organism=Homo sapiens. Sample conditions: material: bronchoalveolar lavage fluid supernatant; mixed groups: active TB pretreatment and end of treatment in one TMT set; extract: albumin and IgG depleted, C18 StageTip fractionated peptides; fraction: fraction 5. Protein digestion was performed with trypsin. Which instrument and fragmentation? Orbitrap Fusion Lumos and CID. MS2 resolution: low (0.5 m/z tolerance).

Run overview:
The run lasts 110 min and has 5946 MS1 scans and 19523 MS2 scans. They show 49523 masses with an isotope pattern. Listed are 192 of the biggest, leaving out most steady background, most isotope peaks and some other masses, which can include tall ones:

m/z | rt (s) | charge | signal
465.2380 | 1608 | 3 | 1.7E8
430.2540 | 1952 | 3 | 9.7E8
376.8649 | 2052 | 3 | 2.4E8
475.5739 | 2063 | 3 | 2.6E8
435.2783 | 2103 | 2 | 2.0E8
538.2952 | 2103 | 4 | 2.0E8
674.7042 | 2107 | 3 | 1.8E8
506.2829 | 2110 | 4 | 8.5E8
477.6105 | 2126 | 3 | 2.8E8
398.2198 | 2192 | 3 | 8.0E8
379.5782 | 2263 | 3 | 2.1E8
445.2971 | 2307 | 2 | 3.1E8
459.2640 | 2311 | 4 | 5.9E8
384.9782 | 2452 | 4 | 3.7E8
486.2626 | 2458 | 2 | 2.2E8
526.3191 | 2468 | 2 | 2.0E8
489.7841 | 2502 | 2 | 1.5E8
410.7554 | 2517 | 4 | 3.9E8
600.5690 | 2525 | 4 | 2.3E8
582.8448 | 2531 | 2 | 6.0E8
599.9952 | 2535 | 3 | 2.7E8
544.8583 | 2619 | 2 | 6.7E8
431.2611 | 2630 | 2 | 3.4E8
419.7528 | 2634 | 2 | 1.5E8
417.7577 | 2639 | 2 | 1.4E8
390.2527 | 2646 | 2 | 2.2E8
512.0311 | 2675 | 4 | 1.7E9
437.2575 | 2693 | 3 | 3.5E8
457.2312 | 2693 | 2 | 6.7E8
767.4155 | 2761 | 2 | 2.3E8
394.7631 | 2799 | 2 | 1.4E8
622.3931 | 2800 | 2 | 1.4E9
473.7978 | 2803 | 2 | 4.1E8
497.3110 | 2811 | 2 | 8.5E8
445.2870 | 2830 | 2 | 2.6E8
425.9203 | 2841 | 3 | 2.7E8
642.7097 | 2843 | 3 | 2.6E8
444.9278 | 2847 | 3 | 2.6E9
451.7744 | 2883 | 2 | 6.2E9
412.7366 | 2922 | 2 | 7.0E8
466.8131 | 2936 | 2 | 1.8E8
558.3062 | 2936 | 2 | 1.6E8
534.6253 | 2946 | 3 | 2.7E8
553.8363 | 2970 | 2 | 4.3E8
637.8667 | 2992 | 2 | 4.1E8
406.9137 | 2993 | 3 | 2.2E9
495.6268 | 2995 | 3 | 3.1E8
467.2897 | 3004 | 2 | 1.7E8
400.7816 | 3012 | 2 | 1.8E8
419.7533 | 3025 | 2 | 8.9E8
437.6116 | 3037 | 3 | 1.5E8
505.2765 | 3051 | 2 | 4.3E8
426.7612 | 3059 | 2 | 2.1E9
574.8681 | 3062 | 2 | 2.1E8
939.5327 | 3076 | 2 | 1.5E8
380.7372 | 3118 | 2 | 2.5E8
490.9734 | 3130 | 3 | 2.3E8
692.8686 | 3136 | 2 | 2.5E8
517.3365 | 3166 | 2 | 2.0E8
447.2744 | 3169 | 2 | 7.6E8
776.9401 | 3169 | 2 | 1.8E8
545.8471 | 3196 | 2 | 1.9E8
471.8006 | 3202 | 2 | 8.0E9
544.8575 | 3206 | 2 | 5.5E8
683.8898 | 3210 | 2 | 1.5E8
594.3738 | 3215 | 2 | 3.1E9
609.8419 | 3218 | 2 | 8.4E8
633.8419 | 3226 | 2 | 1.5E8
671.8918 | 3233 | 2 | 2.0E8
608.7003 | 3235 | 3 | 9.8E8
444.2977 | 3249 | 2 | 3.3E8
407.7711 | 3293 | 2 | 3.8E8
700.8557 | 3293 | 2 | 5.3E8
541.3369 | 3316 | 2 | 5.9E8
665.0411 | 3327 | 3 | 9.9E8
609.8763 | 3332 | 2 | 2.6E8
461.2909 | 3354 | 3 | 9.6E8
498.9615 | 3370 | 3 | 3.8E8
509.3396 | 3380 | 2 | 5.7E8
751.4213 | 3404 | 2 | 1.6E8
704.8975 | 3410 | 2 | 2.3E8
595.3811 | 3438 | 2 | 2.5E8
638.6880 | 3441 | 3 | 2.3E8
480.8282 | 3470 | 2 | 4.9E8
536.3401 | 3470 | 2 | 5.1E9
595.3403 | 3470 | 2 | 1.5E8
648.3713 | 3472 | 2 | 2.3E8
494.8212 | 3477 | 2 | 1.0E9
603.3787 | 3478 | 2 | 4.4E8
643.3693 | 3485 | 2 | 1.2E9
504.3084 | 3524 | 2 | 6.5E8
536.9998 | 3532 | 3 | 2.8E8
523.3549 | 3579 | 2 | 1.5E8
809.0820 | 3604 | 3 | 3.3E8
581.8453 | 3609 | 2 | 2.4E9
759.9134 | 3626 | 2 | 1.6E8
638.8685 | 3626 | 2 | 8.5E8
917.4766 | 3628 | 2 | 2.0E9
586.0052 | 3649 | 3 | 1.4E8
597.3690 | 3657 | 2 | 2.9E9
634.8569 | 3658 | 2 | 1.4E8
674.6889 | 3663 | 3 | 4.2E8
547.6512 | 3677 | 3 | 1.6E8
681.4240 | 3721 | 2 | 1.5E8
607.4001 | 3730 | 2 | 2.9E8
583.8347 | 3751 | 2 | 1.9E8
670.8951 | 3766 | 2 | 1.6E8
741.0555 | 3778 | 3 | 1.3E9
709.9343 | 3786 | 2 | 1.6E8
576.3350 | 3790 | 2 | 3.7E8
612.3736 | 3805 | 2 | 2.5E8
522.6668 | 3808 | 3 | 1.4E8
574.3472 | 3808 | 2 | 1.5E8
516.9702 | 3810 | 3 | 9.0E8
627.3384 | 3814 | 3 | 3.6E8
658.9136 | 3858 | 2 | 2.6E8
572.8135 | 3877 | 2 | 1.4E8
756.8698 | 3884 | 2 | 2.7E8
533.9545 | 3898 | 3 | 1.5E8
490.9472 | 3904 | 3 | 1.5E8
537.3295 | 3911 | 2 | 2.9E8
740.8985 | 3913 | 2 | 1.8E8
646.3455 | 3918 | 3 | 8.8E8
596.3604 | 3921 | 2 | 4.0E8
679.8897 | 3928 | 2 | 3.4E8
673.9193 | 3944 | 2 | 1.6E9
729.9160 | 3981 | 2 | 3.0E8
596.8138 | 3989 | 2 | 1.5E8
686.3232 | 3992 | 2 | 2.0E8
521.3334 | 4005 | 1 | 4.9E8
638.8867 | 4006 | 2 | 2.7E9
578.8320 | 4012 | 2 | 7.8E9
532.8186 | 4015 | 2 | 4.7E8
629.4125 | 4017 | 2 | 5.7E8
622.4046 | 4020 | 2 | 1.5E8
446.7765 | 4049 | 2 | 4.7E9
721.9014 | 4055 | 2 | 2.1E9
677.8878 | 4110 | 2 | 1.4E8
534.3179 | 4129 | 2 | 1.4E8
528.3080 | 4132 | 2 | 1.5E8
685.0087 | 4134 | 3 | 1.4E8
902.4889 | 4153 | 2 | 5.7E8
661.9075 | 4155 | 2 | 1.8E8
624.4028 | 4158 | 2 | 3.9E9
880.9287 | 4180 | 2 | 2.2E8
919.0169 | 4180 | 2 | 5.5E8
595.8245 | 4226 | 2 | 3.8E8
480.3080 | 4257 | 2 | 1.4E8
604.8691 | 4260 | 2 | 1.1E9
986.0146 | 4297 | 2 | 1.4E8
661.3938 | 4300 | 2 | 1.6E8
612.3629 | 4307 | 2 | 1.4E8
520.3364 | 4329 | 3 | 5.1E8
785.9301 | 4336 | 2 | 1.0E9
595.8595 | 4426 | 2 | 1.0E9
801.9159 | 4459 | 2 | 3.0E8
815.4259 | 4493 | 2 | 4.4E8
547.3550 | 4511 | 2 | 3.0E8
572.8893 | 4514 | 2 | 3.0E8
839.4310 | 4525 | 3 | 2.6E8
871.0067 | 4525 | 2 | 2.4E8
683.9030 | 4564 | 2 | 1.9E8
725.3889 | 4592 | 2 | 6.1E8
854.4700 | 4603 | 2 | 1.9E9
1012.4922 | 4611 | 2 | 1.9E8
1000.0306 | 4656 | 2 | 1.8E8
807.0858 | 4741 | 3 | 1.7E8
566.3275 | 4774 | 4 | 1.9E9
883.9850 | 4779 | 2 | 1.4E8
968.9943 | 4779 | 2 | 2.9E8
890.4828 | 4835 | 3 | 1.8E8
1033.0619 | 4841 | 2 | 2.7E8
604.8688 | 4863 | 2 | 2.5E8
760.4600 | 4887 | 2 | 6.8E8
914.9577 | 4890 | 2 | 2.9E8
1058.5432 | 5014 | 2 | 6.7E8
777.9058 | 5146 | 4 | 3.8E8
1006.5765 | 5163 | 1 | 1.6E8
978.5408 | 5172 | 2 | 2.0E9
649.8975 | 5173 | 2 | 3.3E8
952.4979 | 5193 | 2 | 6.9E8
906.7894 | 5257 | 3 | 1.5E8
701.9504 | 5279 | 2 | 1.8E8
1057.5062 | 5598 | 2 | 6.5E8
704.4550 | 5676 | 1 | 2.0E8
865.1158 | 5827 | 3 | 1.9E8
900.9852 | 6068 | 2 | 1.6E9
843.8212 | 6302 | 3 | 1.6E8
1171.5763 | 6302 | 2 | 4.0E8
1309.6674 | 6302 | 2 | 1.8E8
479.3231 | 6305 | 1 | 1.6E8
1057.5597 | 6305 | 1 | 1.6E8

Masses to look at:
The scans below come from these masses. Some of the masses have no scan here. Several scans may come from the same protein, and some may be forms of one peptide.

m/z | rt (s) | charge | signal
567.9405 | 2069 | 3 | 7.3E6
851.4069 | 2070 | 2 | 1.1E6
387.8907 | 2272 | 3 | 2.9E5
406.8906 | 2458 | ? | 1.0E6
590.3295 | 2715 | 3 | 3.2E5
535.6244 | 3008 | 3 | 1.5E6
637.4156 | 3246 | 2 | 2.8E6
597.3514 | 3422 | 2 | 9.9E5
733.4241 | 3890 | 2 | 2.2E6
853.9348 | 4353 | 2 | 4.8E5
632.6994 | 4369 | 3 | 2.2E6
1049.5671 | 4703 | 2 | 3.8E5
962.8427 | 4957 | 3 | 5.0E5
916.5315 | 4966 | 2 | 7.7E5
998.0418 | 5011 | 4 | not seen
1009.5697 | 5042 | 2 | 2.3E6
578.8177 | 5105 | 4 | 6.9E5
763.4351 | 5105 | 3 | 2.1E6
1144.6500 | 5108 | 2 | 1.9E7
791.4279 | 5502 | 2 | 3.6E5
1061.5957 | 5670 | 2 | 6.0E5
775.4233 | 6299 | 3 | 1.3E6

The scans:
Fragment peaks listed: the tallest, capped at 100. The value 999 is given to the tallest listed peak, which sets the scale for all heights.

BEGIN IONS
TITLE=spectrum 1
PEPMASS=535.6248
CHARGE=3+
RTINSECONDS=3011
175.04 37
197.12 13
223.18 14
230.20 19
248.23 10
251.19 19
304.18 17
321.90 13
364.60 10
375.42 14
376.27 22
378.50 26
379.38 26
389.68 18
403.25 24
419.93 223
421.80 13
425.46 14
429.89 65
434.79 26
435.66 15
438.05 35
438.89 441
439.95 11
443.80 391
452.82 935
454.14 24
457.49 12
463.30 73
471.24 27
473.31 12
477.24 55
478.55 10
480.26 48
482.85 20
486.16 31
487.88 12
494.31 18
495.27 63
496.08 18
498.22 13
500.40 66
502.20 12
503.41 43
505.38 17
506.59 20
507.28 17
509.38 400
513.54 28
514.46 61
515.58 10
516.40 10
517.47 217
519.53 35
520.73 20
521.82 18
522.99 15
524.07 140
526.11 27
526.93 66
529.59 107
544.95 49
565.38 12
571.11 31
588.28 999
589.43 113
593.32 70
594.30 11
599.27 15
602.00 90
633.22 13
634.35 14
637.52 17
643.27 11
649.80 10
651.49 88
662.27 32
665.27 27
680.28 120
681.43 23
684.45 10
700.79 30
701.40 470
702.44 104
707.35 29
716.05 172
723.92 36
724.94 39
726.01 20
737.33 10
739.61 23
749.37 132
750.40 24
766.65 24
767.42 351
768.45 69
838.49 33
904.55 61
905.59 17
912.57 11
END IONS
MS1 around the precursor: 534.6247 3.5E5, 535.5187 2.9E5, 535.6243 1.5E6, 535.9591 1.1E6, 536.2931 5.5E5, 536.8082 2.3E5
Ranked matches:
- [TMT6plex]-SYLSSHIANVER (99%)
Source protein: Gelsolin (GSN, P06396)
Ion assignments: 175.04: y1, 403.25: y3, 419.93: y7^2+, 443.80: b6-H2O^2+, 452.82: b6^2+, 480.26: b2, 509.38: b7^2+, 529.59: prec-H2O^3+, 544.95: b8^2+, 588.28: y5, 589.43: y5 isotope, 593.32: b3, 594.30: b3 isotope, 602.00: b9^2+, 651.49: b10^2+, 680.28: b4, 681.43: b4 isotope, 701.40: y6, 702.44: y6 isotope, 716.05: b11^2+, 749.37: b5-H2O, 750.40: b5-H2O isotope, 767.42: b5, 768.45: b5 isotope, 838.49: y7, 904.55: b6, 905.59: b6 isotope

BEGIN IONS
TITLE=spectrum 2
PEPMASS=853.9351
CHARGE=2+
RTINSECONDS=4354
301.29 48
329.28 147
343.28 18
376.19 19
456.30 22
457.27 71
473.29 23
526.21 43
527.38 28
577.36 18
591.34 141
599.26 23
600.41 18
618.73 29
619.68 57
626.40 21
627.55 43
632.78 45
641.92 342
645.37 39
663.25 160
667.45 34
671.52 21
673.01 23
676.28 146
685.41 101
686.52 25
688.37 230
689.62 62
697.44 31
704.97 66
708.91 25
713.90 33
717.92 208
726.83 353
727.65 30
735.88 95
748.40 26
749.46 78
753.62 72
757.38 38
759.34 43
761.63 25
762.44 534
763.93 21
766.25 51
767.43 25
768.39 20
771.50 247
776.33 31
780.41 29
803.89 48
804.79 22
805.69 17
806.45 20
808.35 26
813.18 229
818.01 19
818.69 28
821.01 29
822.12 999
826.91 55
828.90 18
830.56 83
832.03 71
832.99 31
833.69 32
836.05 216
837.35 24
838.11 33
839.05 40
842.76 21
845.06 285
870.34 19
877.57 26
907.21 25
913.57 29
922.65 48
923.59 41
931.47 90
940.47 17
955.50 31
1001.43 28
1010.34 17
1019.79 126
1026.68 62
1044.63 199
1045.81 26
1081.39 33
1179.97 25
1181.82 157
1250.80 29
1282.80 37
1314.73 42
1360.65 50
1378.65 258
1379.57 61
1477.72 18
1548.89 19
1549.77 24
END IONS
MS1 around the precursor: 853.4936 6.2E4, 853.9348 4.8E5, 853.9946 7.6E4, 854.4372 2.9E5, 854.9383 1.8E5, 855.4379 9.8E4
Ranked matches:
- [TMT6plex]-VPFDAATLHTSTAM[Oxidation] (99%)
Source protein: Gelsolin (GSN, P06396)
Ion assignments: 301.29: a1, 329.28: b1, 526.21: y5, 591.34: b9^2+, 645.37: y6-H2O, 663.25: y6, 685.41: b11^2+, 688.37: b4, 726.83: b12-H2O^2+, 735.88: b12^2+, 762.44: b13-H2O^2+, 771.50: b13^2+, 776.33: y7, 830.56: b6, 845.06: prec-H2O^2+, 877.57: y8, 913.57: b7-H2O, 931.47: b7, 1001.43: y10-H2O, 1019.79: y10, 1026.68: b8-H2O, 1044.63: b8, 1045.81: b8 isotope, 1181.82: b9, 1282.80: b10, 1360.65: y13-H2O, 1378.65: y13, 1379.57: y13 isotope

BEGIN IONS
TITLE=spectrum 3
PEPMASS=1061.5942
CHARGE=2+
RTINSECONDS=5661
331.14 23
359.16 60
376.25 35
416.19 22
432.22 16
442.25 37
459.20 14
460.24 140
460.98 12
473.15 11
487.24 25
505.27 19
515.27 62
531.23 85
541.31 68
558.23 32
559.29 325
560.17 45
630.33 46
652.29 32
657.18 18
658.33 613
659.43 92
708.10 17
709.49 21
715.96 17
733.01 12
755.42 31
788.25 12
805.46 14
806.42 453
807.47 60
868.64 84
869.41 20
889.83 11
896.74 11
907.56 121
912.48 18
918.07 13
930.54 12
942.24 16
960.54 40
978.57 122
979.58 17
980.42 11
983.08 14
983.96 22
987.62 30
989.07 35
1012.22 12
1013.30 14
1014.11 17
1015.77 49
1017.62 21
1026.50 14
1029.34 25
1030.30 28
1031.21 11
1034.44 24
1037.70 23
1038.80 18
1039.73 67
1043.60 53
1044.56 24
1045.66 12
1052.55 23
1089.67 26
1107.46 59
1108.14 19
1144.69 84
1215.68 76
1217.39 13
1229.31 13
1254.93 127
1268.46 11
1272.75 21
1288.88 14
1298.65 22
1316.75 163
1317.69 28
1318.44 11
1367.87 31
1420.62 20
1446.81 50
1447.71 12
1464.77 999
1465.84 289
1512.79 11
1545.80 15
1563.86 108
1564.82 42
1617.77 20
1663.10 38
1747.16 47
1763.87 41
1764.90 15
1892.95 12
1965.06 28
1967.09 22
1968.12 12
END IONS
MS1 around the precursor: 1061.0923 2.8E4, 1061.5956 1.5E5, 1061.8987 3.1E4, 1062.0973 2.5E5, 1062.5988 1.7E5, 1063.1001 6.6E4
Ranked matches:
- [TMT6plex]-ETVVPIFEATPGFEK[TMT6plex] (99%)
Source protein: Glutamate-rich protein 3 (ERICH3, Q5RHP9)
Ion assignments: 331.14: a1, 376.25: y1, 442.25: b2-H2O, 460.24: b2, 487.24: y2-H2O, 505.27: y2, 531.23: a3, 541.31: b3-H2O, 559.29: b3, 560.17: b3 isotope, 630.33: a4, 652.29: y3, 658.33: b4, 659.43: b4 isotope, 709.49: y4, 755.42: b5, 806.42: y5, 807.47: y5 isotope, 868.64: b6, 907.56: y6, 960.54: y7-H2O, 978.57: y7, 979.58: y7 isotope, 987.62: a7, 1052.55: prec-H2O^2+, 1089.67: y8-H2O, 1107.46: y8, 1144.69: b8, 1215.68: b9, 1298.65: b10-H2O, 1316.75: b10, 1317.69: b10 isotope, 1367.87: y10, 1446.81: y11-H2O, 1464.77: y11, 1465.84: y11 isotope, 1563.86: y12, 1564.82: y12 isotope, 1763.87: y14, 1764.90: y14 isotope

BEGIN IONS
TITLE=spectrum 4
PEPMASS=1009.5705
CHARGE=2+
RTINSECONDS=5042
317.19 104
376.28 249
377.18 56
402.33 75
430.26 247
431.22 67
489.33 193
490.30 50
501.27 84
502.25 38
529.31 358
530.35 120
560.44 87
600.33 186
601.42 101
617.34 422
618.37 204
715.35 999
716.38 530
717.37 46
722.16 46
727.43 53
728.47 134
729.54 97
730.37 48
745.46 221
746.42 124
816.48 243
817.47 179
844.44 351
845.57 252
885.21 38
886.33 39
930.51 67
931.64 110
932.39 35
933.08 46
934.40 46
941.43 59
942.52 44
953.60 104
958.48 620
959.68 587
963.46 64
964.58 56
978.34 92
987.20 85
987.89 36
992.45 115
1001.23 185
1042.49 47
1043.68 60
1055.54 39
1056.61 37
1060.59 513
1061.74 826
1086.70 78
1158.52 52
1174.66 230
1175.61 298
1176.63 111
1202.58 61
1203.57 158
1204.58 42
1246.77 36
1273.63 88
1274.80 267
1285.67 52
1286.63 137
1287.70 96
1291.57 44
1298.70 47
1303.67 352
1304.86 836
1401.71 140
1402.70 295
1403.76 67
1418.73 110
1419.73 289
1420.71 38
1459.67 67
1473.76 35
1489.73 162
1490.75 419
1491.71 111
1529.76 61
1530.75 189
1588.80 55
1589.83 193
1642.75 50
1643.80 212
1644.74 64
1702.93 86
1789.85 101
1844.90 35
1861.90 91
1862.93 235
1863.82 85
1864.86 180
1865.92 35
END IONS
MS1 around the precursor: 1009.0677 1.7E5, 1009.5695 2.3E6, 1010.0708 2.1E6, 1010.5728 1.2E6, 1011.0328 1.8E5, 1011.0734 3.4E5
Ranked matches:
- [TMT6plex]-SLVADENPFAQGALK[TMT6plex] (99%)
Source protein: Gelsolin (GSN, P06396)
Ion assignments: 317.19: b1, 376.28: y1, 377.18: y1 isotope, 402.33: a2, 430.26: b2, 431.22: b2 isotope, 489.33: y2, 490.30: y2 isotope, 501.27: a3, 529.31: b3, 530.35: b3 isotope, 560.44: y3, 600.33: b4, 617.34: y4, 618.37: y4 isotope, 715.35: b5, 716.38: b5 isotope, 727.43: y5-H2O, 728.47: y5-NH3, 745.46: y5, 746.42: y5 isotope, 816.48: y6, 844.44: b6, 930.51: a7, 941.43: b7-NH3, 942.52: b7-NH3 isotope, 958.48: b7, 963.46: y7, 1043.68: y8-NH3, 1055.54: b8, 1060.59: y8, 1174.66: y9, 1202.58: b9, 1273.63: b10, 1285.67: y10-H2O, 1286.63: y10-NH3, 1287.70: y10-NH3 isotope, 1303.67: y10, 1401.71: b11, 1418.73: y11, 1489.73: y12, 1529.76: b13, 1588.80: y13, 1642.75: b14

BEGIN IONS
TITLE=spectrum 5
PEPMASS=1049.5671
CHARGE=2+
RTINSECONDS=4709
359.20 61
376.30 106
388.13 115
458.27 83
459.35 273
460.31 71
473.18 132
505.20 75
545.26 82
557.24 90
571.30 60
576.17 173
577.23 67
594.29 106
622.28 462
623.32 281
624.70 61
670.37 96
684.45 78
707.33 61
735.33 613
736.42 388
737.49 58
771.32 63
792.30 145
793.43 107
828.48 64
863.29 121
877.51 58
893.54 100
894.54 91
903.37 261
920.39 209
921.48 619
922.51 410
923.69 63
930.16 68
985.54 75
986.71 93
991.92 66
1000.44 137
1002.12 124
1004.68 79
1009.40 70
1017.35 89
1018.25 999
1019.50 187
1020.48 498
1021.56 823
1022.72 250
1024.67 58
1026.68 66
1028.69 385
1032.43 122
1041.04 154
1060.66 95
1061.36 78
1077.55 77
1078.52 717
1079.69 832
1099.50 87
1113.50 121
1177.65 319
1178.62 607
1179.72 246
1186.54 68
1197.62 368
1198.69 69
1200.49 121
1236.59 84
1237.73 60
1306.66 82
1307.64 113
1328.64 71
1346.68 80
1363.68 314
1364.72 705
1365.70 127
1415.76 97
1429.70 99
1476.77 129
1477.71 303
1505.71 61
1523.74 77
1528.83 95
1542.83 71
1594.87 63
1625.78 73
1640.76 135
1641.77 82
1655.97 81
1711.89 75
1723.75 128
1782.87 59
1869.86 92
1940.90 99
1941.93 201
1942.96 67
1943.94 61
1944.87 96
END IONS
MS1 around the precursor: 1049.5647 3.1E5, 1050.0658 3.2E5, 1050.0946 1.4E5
Ranked matches:
- [TMT6plex]-SAAYLWVGTGASEAEK[TMT6plex] (99%)
Source protein: Gelsolin (GSN, P06396)
Ion assignments: 359.20: y1-NH3, 376.30: y1, 388.13: b2, 459.35: b3, 460.31: b3 isotope, 505.20: y2, 594.29: a4, 622.28: b4, 707.33: a5, 735.33: b5, 792.30: y5, 893.54: a6, 903.37: y7-NH3 or b6-H2O, 920.39: y7, 921.48: b6, 922.51: b6 isotope, 1020.48: b7, 1021.56: y8, 1022.72: y8 isotope, 1077.55: b8, 1078.52: y9, 1177.65: y10, 1178.62: b9, 1179.72: b9 isotope, 1306.66: b11, 1346.68: y11-NH3, 1363.68: y11, 1476.77: y12, 1505.71: b13-NH3

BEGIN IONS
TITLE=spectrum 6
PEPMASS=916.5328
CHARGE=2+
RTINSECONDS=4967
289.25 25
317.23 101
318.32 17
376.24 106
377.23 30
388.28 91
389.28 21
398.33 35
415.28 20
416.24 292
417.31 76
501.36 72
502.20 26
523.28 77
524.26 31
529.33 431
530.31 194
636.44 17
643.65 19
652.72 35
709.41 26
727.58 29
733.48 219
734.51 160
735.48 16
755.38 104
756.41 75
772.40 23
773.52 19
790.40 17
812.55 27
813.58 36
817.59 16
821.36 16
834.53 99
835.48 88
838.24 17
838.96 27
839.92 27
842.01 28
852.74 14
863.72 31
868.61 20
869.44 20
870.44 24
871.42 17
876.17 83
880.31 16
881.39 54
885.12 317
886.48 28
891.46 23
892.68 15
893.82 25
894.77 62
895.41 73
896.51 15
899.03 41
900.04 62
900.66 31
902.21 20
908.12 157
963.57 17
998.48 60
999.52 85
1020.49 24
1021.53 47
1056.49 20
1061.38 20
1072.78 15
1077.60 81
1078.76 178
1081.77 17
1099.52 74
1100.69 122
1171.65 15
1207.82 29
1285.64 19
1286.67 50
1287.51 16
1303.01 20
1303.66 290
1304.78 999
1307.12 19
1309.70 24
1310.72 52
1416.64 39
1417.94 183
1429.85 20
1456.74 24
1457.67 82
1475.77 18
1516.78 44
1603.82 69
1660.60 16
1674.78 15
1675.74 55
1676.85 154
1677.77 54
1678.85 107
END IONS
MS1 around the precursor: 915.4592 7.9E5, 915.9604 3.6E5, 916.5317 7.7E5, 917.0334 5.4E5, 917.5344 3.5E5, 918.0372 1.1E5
Ranked matches:
- [TMT6plex]-SVLPEGGETPLFK[TMT6plex] (99%)
Source protein: Gelsolin (GSN, P06396)
Ion assignments: 289.25: a1, 317.23: b1, 376.24: y1, 377.23: y1 isotope, 388.28: a2, 398.33: b2-H2O, 416.24: b2, 417.31: b2 isotope, 501.36: a3, 523.28: y2, 524.26: y2 isotope, 529.33: b3, 530.31: b3 isotope, 636.44: y3, 727.58: a5, 733.48: y4, 755.38: b5, 812.55: b6, 834.53: y5, 869.44: b7, 998.48: b8, 1020.49: y7, 1077.60: y8, 1099.52: b9, 1286.67: y10-NH3, 1287.51: y10-NH3 isotope, 1303.66: y10, 1309.70: b11, 1456.74: b12

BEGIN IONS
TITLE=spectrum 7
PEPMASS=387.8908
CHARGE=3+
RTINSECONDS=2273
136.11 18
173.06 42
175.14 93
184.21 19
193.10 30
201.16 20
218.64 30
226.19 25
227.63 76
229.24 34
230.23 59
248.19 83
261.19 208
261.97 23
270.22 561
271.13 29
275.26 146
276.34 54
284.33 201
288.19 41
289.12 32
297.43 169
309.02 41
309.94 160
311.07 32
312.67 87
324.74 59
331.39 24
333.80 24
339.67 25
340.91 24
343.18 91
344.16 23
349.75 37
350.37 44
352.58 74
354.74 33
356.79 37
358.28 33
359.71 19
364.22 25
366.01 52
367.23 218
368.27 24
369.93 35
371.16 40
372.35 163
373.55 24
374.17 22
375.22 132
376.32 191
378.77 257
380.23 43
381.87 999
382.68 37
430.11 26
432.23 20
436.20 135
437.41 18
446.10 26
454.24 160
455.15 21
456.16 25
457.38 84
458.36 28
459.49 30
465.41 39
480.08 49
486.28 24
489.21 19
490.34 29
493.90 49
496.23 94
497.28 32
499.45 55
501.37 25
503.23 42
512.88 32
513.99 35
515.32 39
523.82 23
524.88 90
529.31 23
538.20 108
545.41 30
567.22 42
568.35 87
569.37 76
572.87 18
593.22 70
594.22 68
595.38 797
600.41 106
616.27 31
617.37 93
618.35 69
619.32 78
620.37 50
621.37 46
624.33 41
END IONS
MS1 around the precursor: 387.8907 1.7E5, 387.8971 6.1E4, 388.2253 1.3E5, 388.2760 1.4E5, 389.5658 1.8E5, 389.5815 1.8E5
Ranked matches:
- [TMT6plex]-HSIGYSIR (99%)
Source protein: Cadherin-5 (CDH5, P33151)
Ion assignments: 136.11: imm Y, 175.14: y1, 284.33: b3^2+, 288.19: y2, 312.67: b4^2+, 367.23: b1, 368.27: b1 isotope, 375.22: y3, 381.87: prec-H2O^3+, 436.20: b2-H2O, 454.24: b2, 455.15: b2 isotope, 538.20: y4, 595.38: y5, 624.33: b4

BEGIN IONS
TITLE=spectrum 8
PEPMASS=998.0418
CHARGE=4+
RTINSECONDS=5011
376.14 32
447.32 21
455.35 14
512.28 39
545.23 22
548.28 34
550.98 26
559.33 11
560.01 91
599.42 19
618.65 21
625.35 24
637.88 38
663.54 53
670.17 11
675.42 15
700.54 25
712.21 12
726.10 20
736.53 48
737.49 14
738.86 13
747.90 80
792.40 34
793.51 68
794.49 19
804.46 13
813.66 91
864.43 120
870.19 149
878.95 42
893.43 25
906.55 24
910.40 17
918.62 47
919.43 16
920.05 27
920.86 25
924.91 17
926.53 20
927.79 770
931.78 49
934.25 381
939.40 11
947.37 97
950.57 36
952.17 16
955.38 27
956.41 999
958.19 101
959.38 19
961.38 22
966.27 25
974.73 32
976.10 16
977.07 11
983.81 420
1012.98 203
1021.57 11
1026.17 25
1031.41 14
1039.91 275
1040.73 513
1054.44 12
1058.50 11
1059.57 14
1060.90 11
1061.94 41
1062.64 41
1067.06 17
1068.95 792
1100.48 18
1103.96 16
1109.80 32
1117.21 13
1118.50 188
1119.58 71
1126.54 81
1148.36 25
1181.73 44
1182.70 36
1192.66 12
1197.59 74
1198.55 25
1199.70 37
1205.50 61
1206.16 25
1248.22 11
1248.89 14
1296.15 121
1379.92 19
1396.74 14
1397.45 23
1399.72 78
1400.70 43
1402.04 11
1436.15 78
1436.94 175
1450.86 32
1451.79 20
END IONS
Ranked matches:
- [TMT6plex]-VHVSEEGTEPEAMLQVLGPK[TMT6plex]PALPAGTEDTAK[TMT6plex] (99%)
Source protein: Gelsolin (GSN, P06396)
Ion assignments: 376.14: y1, 548.28: y3, 560.01: y9^2+, 663.54: y4, 700.54: y12^2+, 747.90: b12^2+, 792.40: y5, 813.66: b13^2+, 864.43: b20^3+, 870.19: b14^2+, 893.43: y6, 927.79: y14^2+, 934.25: b15^2+, 950.57: y7, 956.41: y15^2+, 958.19: b23^3+, 983.81: b16^2+, 1012.98: y16^2+, 1039.91: b17^2+, 1068.95: b18^2+, 1118.50: y9, 1119.58: y9 isotope, 1126.54: y18^2+, 1197.59: b9, 1198.55: b9 isotope, 1296.15: b20^2+, 1399.72: y12, 1400.70: y12 isotope

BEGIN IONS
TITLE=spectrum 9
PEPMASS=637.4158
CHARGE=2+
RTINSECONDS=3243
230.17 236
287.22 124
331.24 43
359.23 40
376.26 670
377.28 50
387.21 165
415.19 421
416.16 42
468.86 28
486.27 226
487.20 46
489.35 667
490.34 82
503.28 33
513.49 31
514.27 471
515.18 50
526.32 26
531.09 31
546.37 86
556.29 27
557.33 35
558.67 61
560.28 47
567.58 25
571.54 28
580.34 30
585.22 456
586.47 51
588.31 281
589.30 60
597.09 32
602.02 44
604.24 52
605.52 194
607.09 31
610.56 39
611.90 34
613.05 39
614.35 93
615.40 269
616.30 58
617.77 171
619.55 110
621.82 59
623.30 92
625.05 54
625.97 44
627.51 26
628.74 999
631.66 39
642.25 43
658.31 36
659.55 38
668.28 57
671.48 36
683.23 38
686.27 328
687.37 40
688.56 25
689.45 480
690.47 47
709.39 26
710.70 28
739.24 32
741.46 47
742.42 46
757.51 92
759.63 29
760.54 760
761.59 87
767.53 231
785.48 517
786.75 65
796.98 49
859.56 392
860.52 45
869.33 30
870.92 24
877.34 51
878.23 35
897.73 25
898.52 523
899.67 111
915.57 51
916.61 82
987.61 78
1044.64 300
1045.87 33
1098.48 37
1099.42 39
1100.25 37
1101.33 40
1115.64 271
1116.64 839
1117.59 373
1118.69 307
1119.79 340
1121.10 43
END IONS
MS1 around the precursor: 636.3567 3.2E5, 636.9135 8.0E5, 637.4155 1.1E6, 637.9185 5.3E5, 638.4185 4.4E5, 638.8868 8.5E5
Ranked matches:
- [TMT6plex]-GQVATVIK[TMT6plex] (99%)
Source protein: Sodium-dependent phosphate transport protein 2B (SLC34A2, O95436)
Ion assignments: 287.22: b1, 359.23: y1-NH3, 376.26: y1, 377.28: y1 isotope, 387.21: a2, 415.19: b2, 416.16: b2 isotope, 486.27: a3, 489.35: y2, 490.34: y2 isotope, 514.27: b3, 515.18: b3 isotope, 557.33: a4, 585.22: b4, 588.31: y3, 589.30: y3 isotope, 628.74: prec-H2O^2+, 668.28: b5-H2O, 671.48: y4-H2O, 686.27: b5, 687.37: b5 isotope, 689.45: y4, 690.47: y4 isotope, 760.54: y5, 761.59: y5 isotope, 767.53: b6-H2O, 785.48: b6, 859.56: y6, 860.52: y6 isotope, 898.52: b7, 899.67: b7 isotope, 987.61: y7

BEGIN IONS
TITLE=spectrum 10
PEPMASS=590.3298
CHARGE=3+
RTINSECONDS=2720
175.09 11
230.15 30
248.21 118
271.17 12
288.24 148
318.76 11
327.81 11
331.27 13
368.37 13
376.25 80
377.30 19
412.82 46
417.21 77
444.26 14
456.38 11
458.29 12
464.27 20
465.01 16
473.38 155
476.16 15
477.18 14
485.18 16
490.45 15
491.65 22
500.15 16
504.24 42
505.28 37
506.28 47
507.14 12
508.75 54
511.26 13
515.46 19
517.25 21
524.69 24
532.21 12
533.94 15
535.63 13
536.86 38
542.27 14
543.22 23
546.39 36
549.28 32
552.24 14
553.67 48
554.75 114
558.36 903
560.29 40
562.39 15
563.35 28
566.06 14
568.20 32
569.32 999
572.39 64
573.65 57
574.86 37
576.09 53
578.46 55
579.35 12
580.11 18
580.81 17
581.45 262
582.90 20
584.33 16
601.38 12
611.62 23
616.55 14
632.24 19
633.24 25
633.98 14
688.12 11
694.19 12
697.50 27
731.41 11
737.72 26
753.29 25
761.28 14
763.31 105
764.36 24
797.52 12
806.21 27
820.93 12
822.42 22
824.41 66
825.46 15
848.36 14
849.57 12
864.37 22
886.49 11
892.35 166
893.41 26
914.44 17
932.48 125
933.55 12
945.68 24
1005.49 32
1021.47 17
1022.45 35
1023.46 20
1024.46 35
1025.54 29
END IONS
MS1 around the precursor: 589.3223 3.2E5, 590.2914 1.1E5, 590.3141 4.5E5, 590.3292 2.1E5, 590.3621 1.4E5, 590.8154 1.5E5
Ranked matches:
- [TMT6plex]-WHTVAPSEQQK[TMT6plex] (99%)
Source protein: Zinc finger MYND domain-containing protein 10 (ZMYND10, O75800)
Ion assignments: 376.25: y1, 377.30: y1 isotope, 412.82: b5^2+, 473.38: y6^2+, 504.24: y2, 508.75: y7^2+, 558.36: y8^2+, 569.32: b8^2+, 697.50: b10^2+, 753.29: b4, 824.41: b5, 825.46: b5 isotope, 945.68: y6

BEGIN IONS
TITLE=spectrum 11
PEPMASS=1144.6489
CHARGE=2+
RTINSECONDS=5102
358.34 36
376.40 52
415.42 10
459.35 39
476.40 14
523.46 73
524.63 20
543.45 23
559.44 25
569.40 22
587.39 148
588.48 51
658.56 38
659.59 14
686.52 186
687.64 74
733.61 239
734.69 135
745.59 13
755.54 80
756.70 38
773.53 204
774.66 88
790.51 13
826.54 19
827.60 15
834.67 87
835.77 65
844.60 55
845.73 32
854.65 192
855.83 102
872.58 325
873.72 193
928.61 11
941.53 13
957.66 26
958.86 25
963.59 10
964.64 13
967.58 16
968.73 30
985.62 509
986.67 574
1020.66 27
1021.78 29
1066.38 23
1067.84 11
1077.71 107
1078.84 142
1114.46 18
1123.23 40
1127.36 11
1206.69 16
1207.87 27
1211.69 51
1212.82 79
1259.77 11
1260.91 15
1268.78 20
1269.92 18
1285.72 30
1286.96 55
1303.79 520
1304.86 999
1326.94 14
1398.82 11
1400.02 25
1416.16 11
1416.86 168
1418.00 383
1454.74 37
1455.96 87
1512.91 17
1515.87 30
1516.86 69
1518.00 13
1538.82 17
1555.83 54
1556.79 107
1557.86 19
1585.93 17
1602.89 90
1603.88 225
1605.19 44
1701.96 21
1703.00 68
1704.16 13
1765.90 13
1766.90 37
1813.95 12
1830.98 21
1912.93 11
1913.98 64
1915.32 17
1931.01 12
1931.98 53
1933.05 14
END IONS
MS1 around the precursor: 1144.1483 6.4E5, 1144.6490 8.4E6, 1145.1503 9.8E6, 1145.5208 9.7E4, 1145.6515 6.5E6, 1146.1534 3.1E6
Compared with scan 6, the neutral mass is about 456.23 Da heavier. Shared peaks include scan 6's y1, y2, y4, y5, y7, y8 and y10. Moved by the same mass: that scan's b1 to 773.53 (b5 here), b2 to 872.58 (b6 here), b3 to 985.62 (b7 here), b5 to 1211.69 (b9 here), b6 to 1268.78 (b10 here).
Ranked matches:
- [TMT6plex]-QTQVSVLPEGGETPLFK[TMT6plex] (99%)
Source protein: Gelsolin (GSN, P06396)
Ion assignments: 376.40: y1, 459.35: b2, 523.46: y2, 524.63: y2 isotope, 559.44: a3, 569.40: b3-H2O, 587.39: b3, 588.48: b3 isotope, 658.56: a4, 686.52: b4, 687.64: b4 isotope, 733.61: y4, 734.69: y4 isotope, 755.54: b5-H2O, 756.70: b5-H2O isotope, 773.53: b5, 774.66: b5 isotope, 834.67: y5, 844.60: a6, 854.65: b6-H2O, 855.83: b6-H2O isotope, 872.58: b6, 873.72: b6 isotope, 957.66: a7, 968.73: b7-NH3, 985.62: b7, 1020.66: y7, 1077.71: y8, 1211.69: b9, 1268.78: b10, 1269.92: b10 isotope, 1285.72: y10-H2O, 1303.79: y10, 1416.86: y11, 1454.74: b12, 1515.87: y12, 1555.83: b13, 1602.89: y13, 1701.96: y14

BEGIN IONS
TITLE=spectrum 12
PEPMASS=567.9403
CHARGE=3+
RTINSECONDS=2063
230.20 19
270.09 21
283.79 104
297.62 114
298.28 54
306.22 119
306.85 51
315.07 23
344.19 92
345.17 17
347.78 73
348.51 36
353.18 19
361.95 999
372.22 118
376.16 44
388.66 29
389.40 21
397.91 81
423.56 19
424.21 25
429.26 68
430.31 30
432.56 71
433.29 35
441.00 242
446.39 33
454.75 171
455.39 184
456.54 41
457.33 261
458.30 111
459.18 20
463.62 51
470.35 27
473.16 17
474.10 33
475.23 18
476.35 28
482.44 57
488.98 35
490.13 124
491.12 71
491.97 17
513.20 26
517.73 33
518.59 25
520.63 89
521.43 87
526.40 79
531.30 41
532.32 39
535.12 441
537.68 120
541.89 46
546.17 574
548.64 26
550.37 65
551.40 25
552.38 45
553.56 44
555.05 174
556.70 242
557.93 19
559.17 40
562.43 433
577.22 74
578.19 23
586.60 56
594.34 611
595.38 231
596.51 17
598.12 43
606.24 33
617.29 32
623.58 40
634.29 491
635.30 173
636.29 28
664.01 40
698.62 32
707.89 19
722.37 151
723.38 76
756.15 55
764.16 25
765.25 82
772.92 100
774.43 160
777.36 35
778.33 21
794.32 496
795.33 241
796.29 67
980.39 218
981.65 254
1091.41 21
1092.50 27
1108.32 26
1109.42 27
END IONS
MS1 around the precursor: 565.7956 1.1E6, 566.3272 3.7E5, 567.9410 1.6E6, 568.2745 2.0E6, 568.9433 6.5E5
Ranked matches:
- [TMT6plex]-NIHQWC[Carbamidomethyl]GSNSNR (99%)
Source protein: Gelsolin (GSN, P06396)
Ion assignments: 297.62: b3^2+, 344.19: b1, 361.95: b4^2+, 376.16: y3, 397.91: y7^2+, 429.26: a2, 454.75: b5^2+, 457.33: b2, 458.30: b2 isotope, 490.13: y4, 535.12: b6^2+, 546.17: y9-H2O^2+ or y9-NH3^2+, 555.05: y9^2+ or b7-NH3^2+, 577.22: y5, 578.19: y5 isotope, 594.34: b3, 595.38: b3 isotope, 634.29: y6, 635.30: y6 isotope, 722.37: b4, 723.38: b4 isotope, 794.32: y7, 795.33: y7 isotope, 980.39: y8

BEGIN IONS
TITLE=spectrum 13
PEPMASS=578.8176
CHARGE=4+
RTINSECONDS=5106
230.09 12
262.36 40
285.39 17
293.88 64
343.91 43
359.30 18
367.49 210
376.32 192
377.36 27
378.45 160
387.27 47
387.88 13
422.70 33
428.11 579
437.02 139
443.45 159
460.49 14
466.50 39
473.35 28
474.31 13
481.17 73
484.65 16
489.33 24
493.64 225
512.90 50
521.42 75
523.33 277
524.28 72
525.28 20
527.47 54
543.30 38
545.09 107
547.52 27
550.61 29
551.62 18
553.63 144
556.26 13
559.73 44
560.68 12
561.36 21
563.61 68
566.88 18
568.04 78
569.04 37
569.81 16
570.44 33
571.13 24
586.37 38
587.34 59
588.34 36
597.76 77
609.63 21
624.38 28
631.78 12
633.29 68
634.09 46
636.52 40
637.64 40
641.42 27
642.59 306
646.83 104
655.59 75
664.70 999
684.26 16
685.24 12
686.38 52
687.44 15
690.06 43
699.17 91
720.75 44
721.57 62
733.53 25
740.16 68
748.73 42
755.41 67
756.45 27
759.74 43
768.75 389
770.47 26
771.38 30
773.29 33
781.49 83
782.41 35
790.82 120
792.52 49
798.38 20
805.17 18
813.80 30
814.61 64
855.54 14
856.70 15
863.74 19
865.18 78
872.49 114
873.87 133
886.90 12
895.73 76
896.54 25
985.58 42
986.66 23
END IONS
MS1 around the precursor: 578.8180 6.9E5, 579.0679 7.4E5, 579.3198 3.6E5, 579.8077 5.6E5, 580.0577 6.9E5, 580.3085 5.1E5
Relative to scan 11, this peptide measures about 23.96 Da heavier. Recurring here: scan 11's b3, b4, b5, b6, b7, y1, y2 and y4.
Ranked matches:
- [TMT6plex]-QTQVSVLPEGGETPLFK[TMT6plex] and an aluminium ion in place of three protons (+23.958 Da), position not fixed by the fragments (90%)
Source protein: Gelsolin (GSN, P06396)
Ion assignments: 367.49: y4^2+, 376.32: y1, 377.36: y1 isotope, 437.02: b6^2+, 523.33: y2, 524.28: y2 isotope, 587.34: b3, 636.52: y3, 646.83: b10^2+, 664.70: y10^2+, 686.38: b4, 687.44: b4 isotope, 733.53: y4, 773.29: b5, 781.49: b13-H2O^2+, 790.82: b13^2+, 872.49: b6, 985.58: b7, 986.66: b7 isotope

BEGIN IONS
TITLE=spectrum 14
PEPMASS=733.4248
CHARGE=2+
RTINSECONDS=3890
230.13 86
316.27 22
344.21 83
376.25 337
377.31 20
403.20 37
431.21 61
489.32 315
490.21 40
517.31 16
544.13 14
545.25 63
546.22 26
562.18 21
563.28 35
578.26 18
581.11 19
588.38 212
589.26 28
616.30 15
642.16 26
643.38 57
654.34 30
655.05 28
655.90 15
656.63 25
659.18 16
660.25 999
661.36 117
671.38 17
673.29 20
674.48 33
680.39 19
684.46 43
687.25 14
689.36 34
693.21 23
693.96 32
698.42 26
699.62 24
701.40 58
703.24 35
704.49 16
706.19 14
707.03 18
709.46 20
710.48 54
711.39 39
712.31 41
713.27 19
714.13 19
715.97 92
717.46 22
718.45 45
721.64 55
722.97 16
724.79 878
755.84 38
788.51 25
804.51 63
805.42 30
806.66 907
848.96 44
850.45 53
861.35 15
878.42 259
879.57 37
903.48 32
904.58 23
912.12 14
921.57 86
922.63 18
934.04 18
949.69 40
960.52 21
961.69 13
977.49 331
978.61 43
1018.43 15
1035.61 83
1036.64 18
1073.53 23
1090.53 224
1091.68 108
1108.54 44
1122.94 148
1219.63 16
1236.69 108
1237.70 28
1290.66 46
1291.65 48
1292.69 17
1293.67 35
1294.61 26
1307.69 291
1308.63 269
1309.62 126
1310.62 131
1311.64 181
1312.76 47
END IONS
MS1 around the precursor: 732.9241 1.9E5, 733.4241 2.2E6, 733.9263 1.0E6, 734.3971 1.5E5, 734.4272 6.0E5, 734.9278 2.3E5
Ranked matches:
- [TMT6plex]-NSNDAFVLK[TMT6plex] (99%)
Source protein: Gelsolin (GSN, P06396)
Ion assignments: 316.27: a1, 344.21: b1, 376.25: y1, 377.31: y1 isotope, 403.20: a2, 431.21: b2, 489.32: y2, 490.21: y2 isotope, 545.25: b3, 546.22: b3 isotope, 588.38: y3, 589.26: y3 isotope, 643.38: b4-NH3, 660.25: b4, 661.36: b4 isotope, 717.46: y4-H2O, 718.45: y4-NH3, 724.79: prec-H2O^2+, 788.51: y5-H2O, 806.66: y5, 850.45: a6, 878.42: b6, 879.57: b6 isotope, 903.48: y6-H2O, 921.57: y6, 922.63: y6 isotope, 960.52: b7-NH3, 961.69: b7-NH3 isotope, 977.49: b7, 978.61: b7 isotope, 1035.61: y7, 1036.64: y7 isotope, 1073.53: b8-NH3, 1090.53: b8, 1091.68: b8 isotope

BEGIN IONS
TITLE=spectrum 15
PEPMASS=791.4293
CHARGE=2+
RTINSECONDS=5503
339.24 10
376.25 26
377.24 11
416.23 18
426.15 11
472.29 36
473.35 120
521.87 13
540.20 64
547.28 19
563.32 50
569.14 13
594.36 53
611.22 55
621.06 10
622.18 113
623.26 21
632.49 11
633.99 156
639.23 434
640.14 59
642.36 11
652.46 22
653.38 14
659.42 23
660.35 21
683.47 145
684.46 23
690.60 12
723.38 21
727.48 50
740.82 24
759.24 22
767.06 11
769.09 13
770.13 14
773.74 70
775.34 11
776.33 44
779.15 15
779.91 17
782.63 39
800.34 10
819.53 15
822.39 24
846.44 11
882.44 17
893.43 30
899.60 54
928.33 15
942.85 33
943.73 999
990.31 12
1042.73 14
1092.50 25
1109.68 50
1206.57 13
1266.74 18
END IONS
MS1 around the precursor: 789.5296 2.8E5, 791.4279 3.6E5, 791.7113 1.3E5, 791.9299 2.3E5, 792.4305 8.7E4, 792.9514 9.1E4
Ranked matches:
- DYFNVPYPLPK[TMT6plex] (99%)
Source protein: Puromycin-sensitive aminopeptidase (NPEPPS, P55786) (or a close relative)
Ion assignments: 376.25: y1, 472.29: y6^2+, 473.35: y2, 540.20: b4, 611.22: a5, 622.18: b5-NH3, 623.26: b5-NH3 isotope, 639.23: b5, 640.14: b5 isotope, 652.46: y9^2+, 683.47: y4, 684.46: y4 isotope, 782.63: prec-H2O^2+, 943.73: y6, 1092.50: b9-NH3, 1109.68: b9, 1206.57: b10

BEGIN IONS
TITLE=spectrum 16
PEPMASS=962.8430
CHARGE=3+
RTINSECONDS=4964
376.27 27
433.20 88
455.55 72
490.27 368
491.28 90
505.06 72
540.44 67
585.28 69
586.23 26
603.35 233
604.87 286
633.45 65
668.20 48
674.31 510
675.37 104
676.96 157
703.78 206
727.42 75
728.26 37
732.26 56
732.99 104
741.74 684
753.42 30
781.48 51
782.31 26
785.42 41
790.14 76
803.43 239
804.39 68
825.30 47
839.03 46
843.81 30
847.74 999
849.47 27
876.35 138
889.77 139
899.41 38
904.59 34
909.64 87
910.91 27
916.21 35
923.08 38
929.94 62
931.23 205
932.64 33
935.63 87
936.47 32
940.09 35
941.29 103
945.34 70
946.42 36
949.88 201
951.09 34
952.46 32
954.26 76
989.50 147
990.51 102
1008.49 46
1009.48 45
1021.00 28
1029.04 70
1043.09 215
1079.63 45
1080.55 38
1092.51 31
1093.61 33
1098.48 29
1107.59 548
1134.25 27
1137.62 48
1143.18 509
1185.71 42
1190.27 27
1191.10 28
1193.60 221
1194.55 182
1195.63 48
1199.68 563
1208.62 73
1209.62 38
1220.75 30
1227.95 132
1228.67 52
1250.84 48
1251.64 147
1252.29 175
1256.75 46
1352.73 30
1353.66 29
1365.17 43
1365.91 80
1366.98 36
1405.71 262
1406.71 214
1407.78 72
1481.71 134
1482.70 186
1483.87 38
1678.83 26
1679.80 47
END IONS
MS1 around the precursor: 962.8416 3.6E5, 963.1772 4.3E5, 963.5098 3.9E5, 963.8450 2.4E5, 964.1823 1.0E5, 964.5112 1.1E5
Ranked matches:
- [TMT6plex]-RAQPVQVAEGSEPDGFWEALGGK[TMT6plex] (99%)
Source protein: Gelsolin (GSN, P06396)
Ion assignments: 376.27: y1, 433.20: y2, 490.27: y3, 491.28: y3 isotope, 585.28: b3, 586.23: b3 isotope, 603.35: y4, 604.87: b9^2+, 674.31: y5, 675.37: y5 isotope, 676.96: b11^2+, 703.78: y11^2+, 741.74: b12^2+, 753.42: a5, 781.48: b5, 782.31: b5 isotope, 785.42: y6-H2O, 803.43: y6, 804.39: y6 isotope, 847.74: b14^2+, 876.35: b15^2+, 904.59: y15^2+, 909.64: b6, 940.09: y16^2+, 949.88: b16^2+, 989.50: y7, 990.51: y7 isotope, 1008.49: b7, 1079.63: b8, 1080.55: b8 isotope, 1193.60: y9, 1194.55: y9 isotope, 1208.62: b9, 1209.62: b9 isotope, 1227.95: b21^2+, 1352.73: b11, 1353.66: b11 isotope, 1405.71: y11, 1406.71: y11 isotope, 1481.71: b12, 1678.83: y14

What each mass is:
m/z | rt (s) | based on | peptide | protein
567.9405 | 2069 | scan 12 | [TMT6plex]-NIHQWC[Carbamidomethyl]GSNSNR | GSN
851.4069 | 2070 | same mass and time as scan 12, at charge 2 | [TMT6plex]-NIHQWC[Carbamidomethyl]GSNSNR | GSN
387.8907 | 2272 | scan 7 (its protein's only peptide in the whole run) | [TMT6plex]-HSIGYSIR | CDH5 (rests on one peptide)
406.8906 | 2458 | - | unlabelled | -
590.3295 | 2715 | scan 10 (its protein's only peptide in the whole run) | [TMT6plex]-WHTVAPSEQQK[TMT6plex] | ZMYND10 (rests on one peptide)
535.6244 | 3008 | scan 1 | [TMT6plex]-SYLSSHIANVER | GSN
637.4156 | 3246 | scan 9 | [TMT6plex]-GQVATVIK[TMT6plex] | SLC34A2
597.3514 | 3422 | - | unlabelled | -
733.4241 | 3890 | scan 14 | [TMT6plex]-NSNDAFVLK[TMT6plex] | GSN
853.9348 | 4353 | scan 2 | [TMT6plex]-VPFDAATLHTSTAM[Oxidation] | GSN
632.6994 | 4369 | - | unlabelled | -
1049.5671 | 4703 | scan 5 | [TMT6plex]-SAAYLWVGTGASEAEK[TMT6plex] | GSN
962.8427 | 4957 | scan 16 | [TMT6plex]-RAQPVQVAEGSEPDGFWEALGGK[TMT6plex] | GSN
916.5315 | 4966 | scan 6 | [TMT6plex]-SVLPEGGETPLFK[TMT6plex] | GSN
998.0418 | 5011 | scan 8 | [TMT6plex]-VHVSEEGTEPEAMLQVLGPK[TMT6plex]PALPAGTEDTAK[TMT6plex] | GSN
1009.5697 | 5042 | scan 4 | [TMT6plex]-SLVADENPFAQGALK[TMT6plex] | GSN
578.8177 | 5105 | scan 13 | [TMT6plex]-QTQVSVLPEGGETPLFK[TMT6plex] + an aluminium ion in place of three protons (+23.958 Da) (site open) | GSN
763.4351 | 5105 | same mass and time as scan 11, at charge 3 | [TMT6plex]-QTQVSVLPEGGETPLFK[TMT6plex] | GSN
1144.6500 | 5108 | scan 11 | [TMT6plex]-QTQVSVLPEGGETPLFK[TMT6plex] | GSN
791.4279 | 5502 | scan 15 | DYFNVPYPLPK[TMT6plex] | NPEPPS (or a close relative)
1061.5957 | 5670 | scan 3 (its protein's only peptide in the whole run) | [TMT6plex]-ETVVPIFEATPGFEK[TMT6plex] | ERICH3 (rests on one peptide)
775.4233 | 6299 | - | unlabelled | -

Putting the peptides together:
- Scans 1, 2, 4, 5, 6, 8, 11, 12, 13, 14 and 16: 10 peptides of Gelsolin (GSN, P06396). These scans cover residues 223-234, 258-289, 313-327, 374-390, 408-433, 589-597, 600-615 and 626-648 of its 782 residues.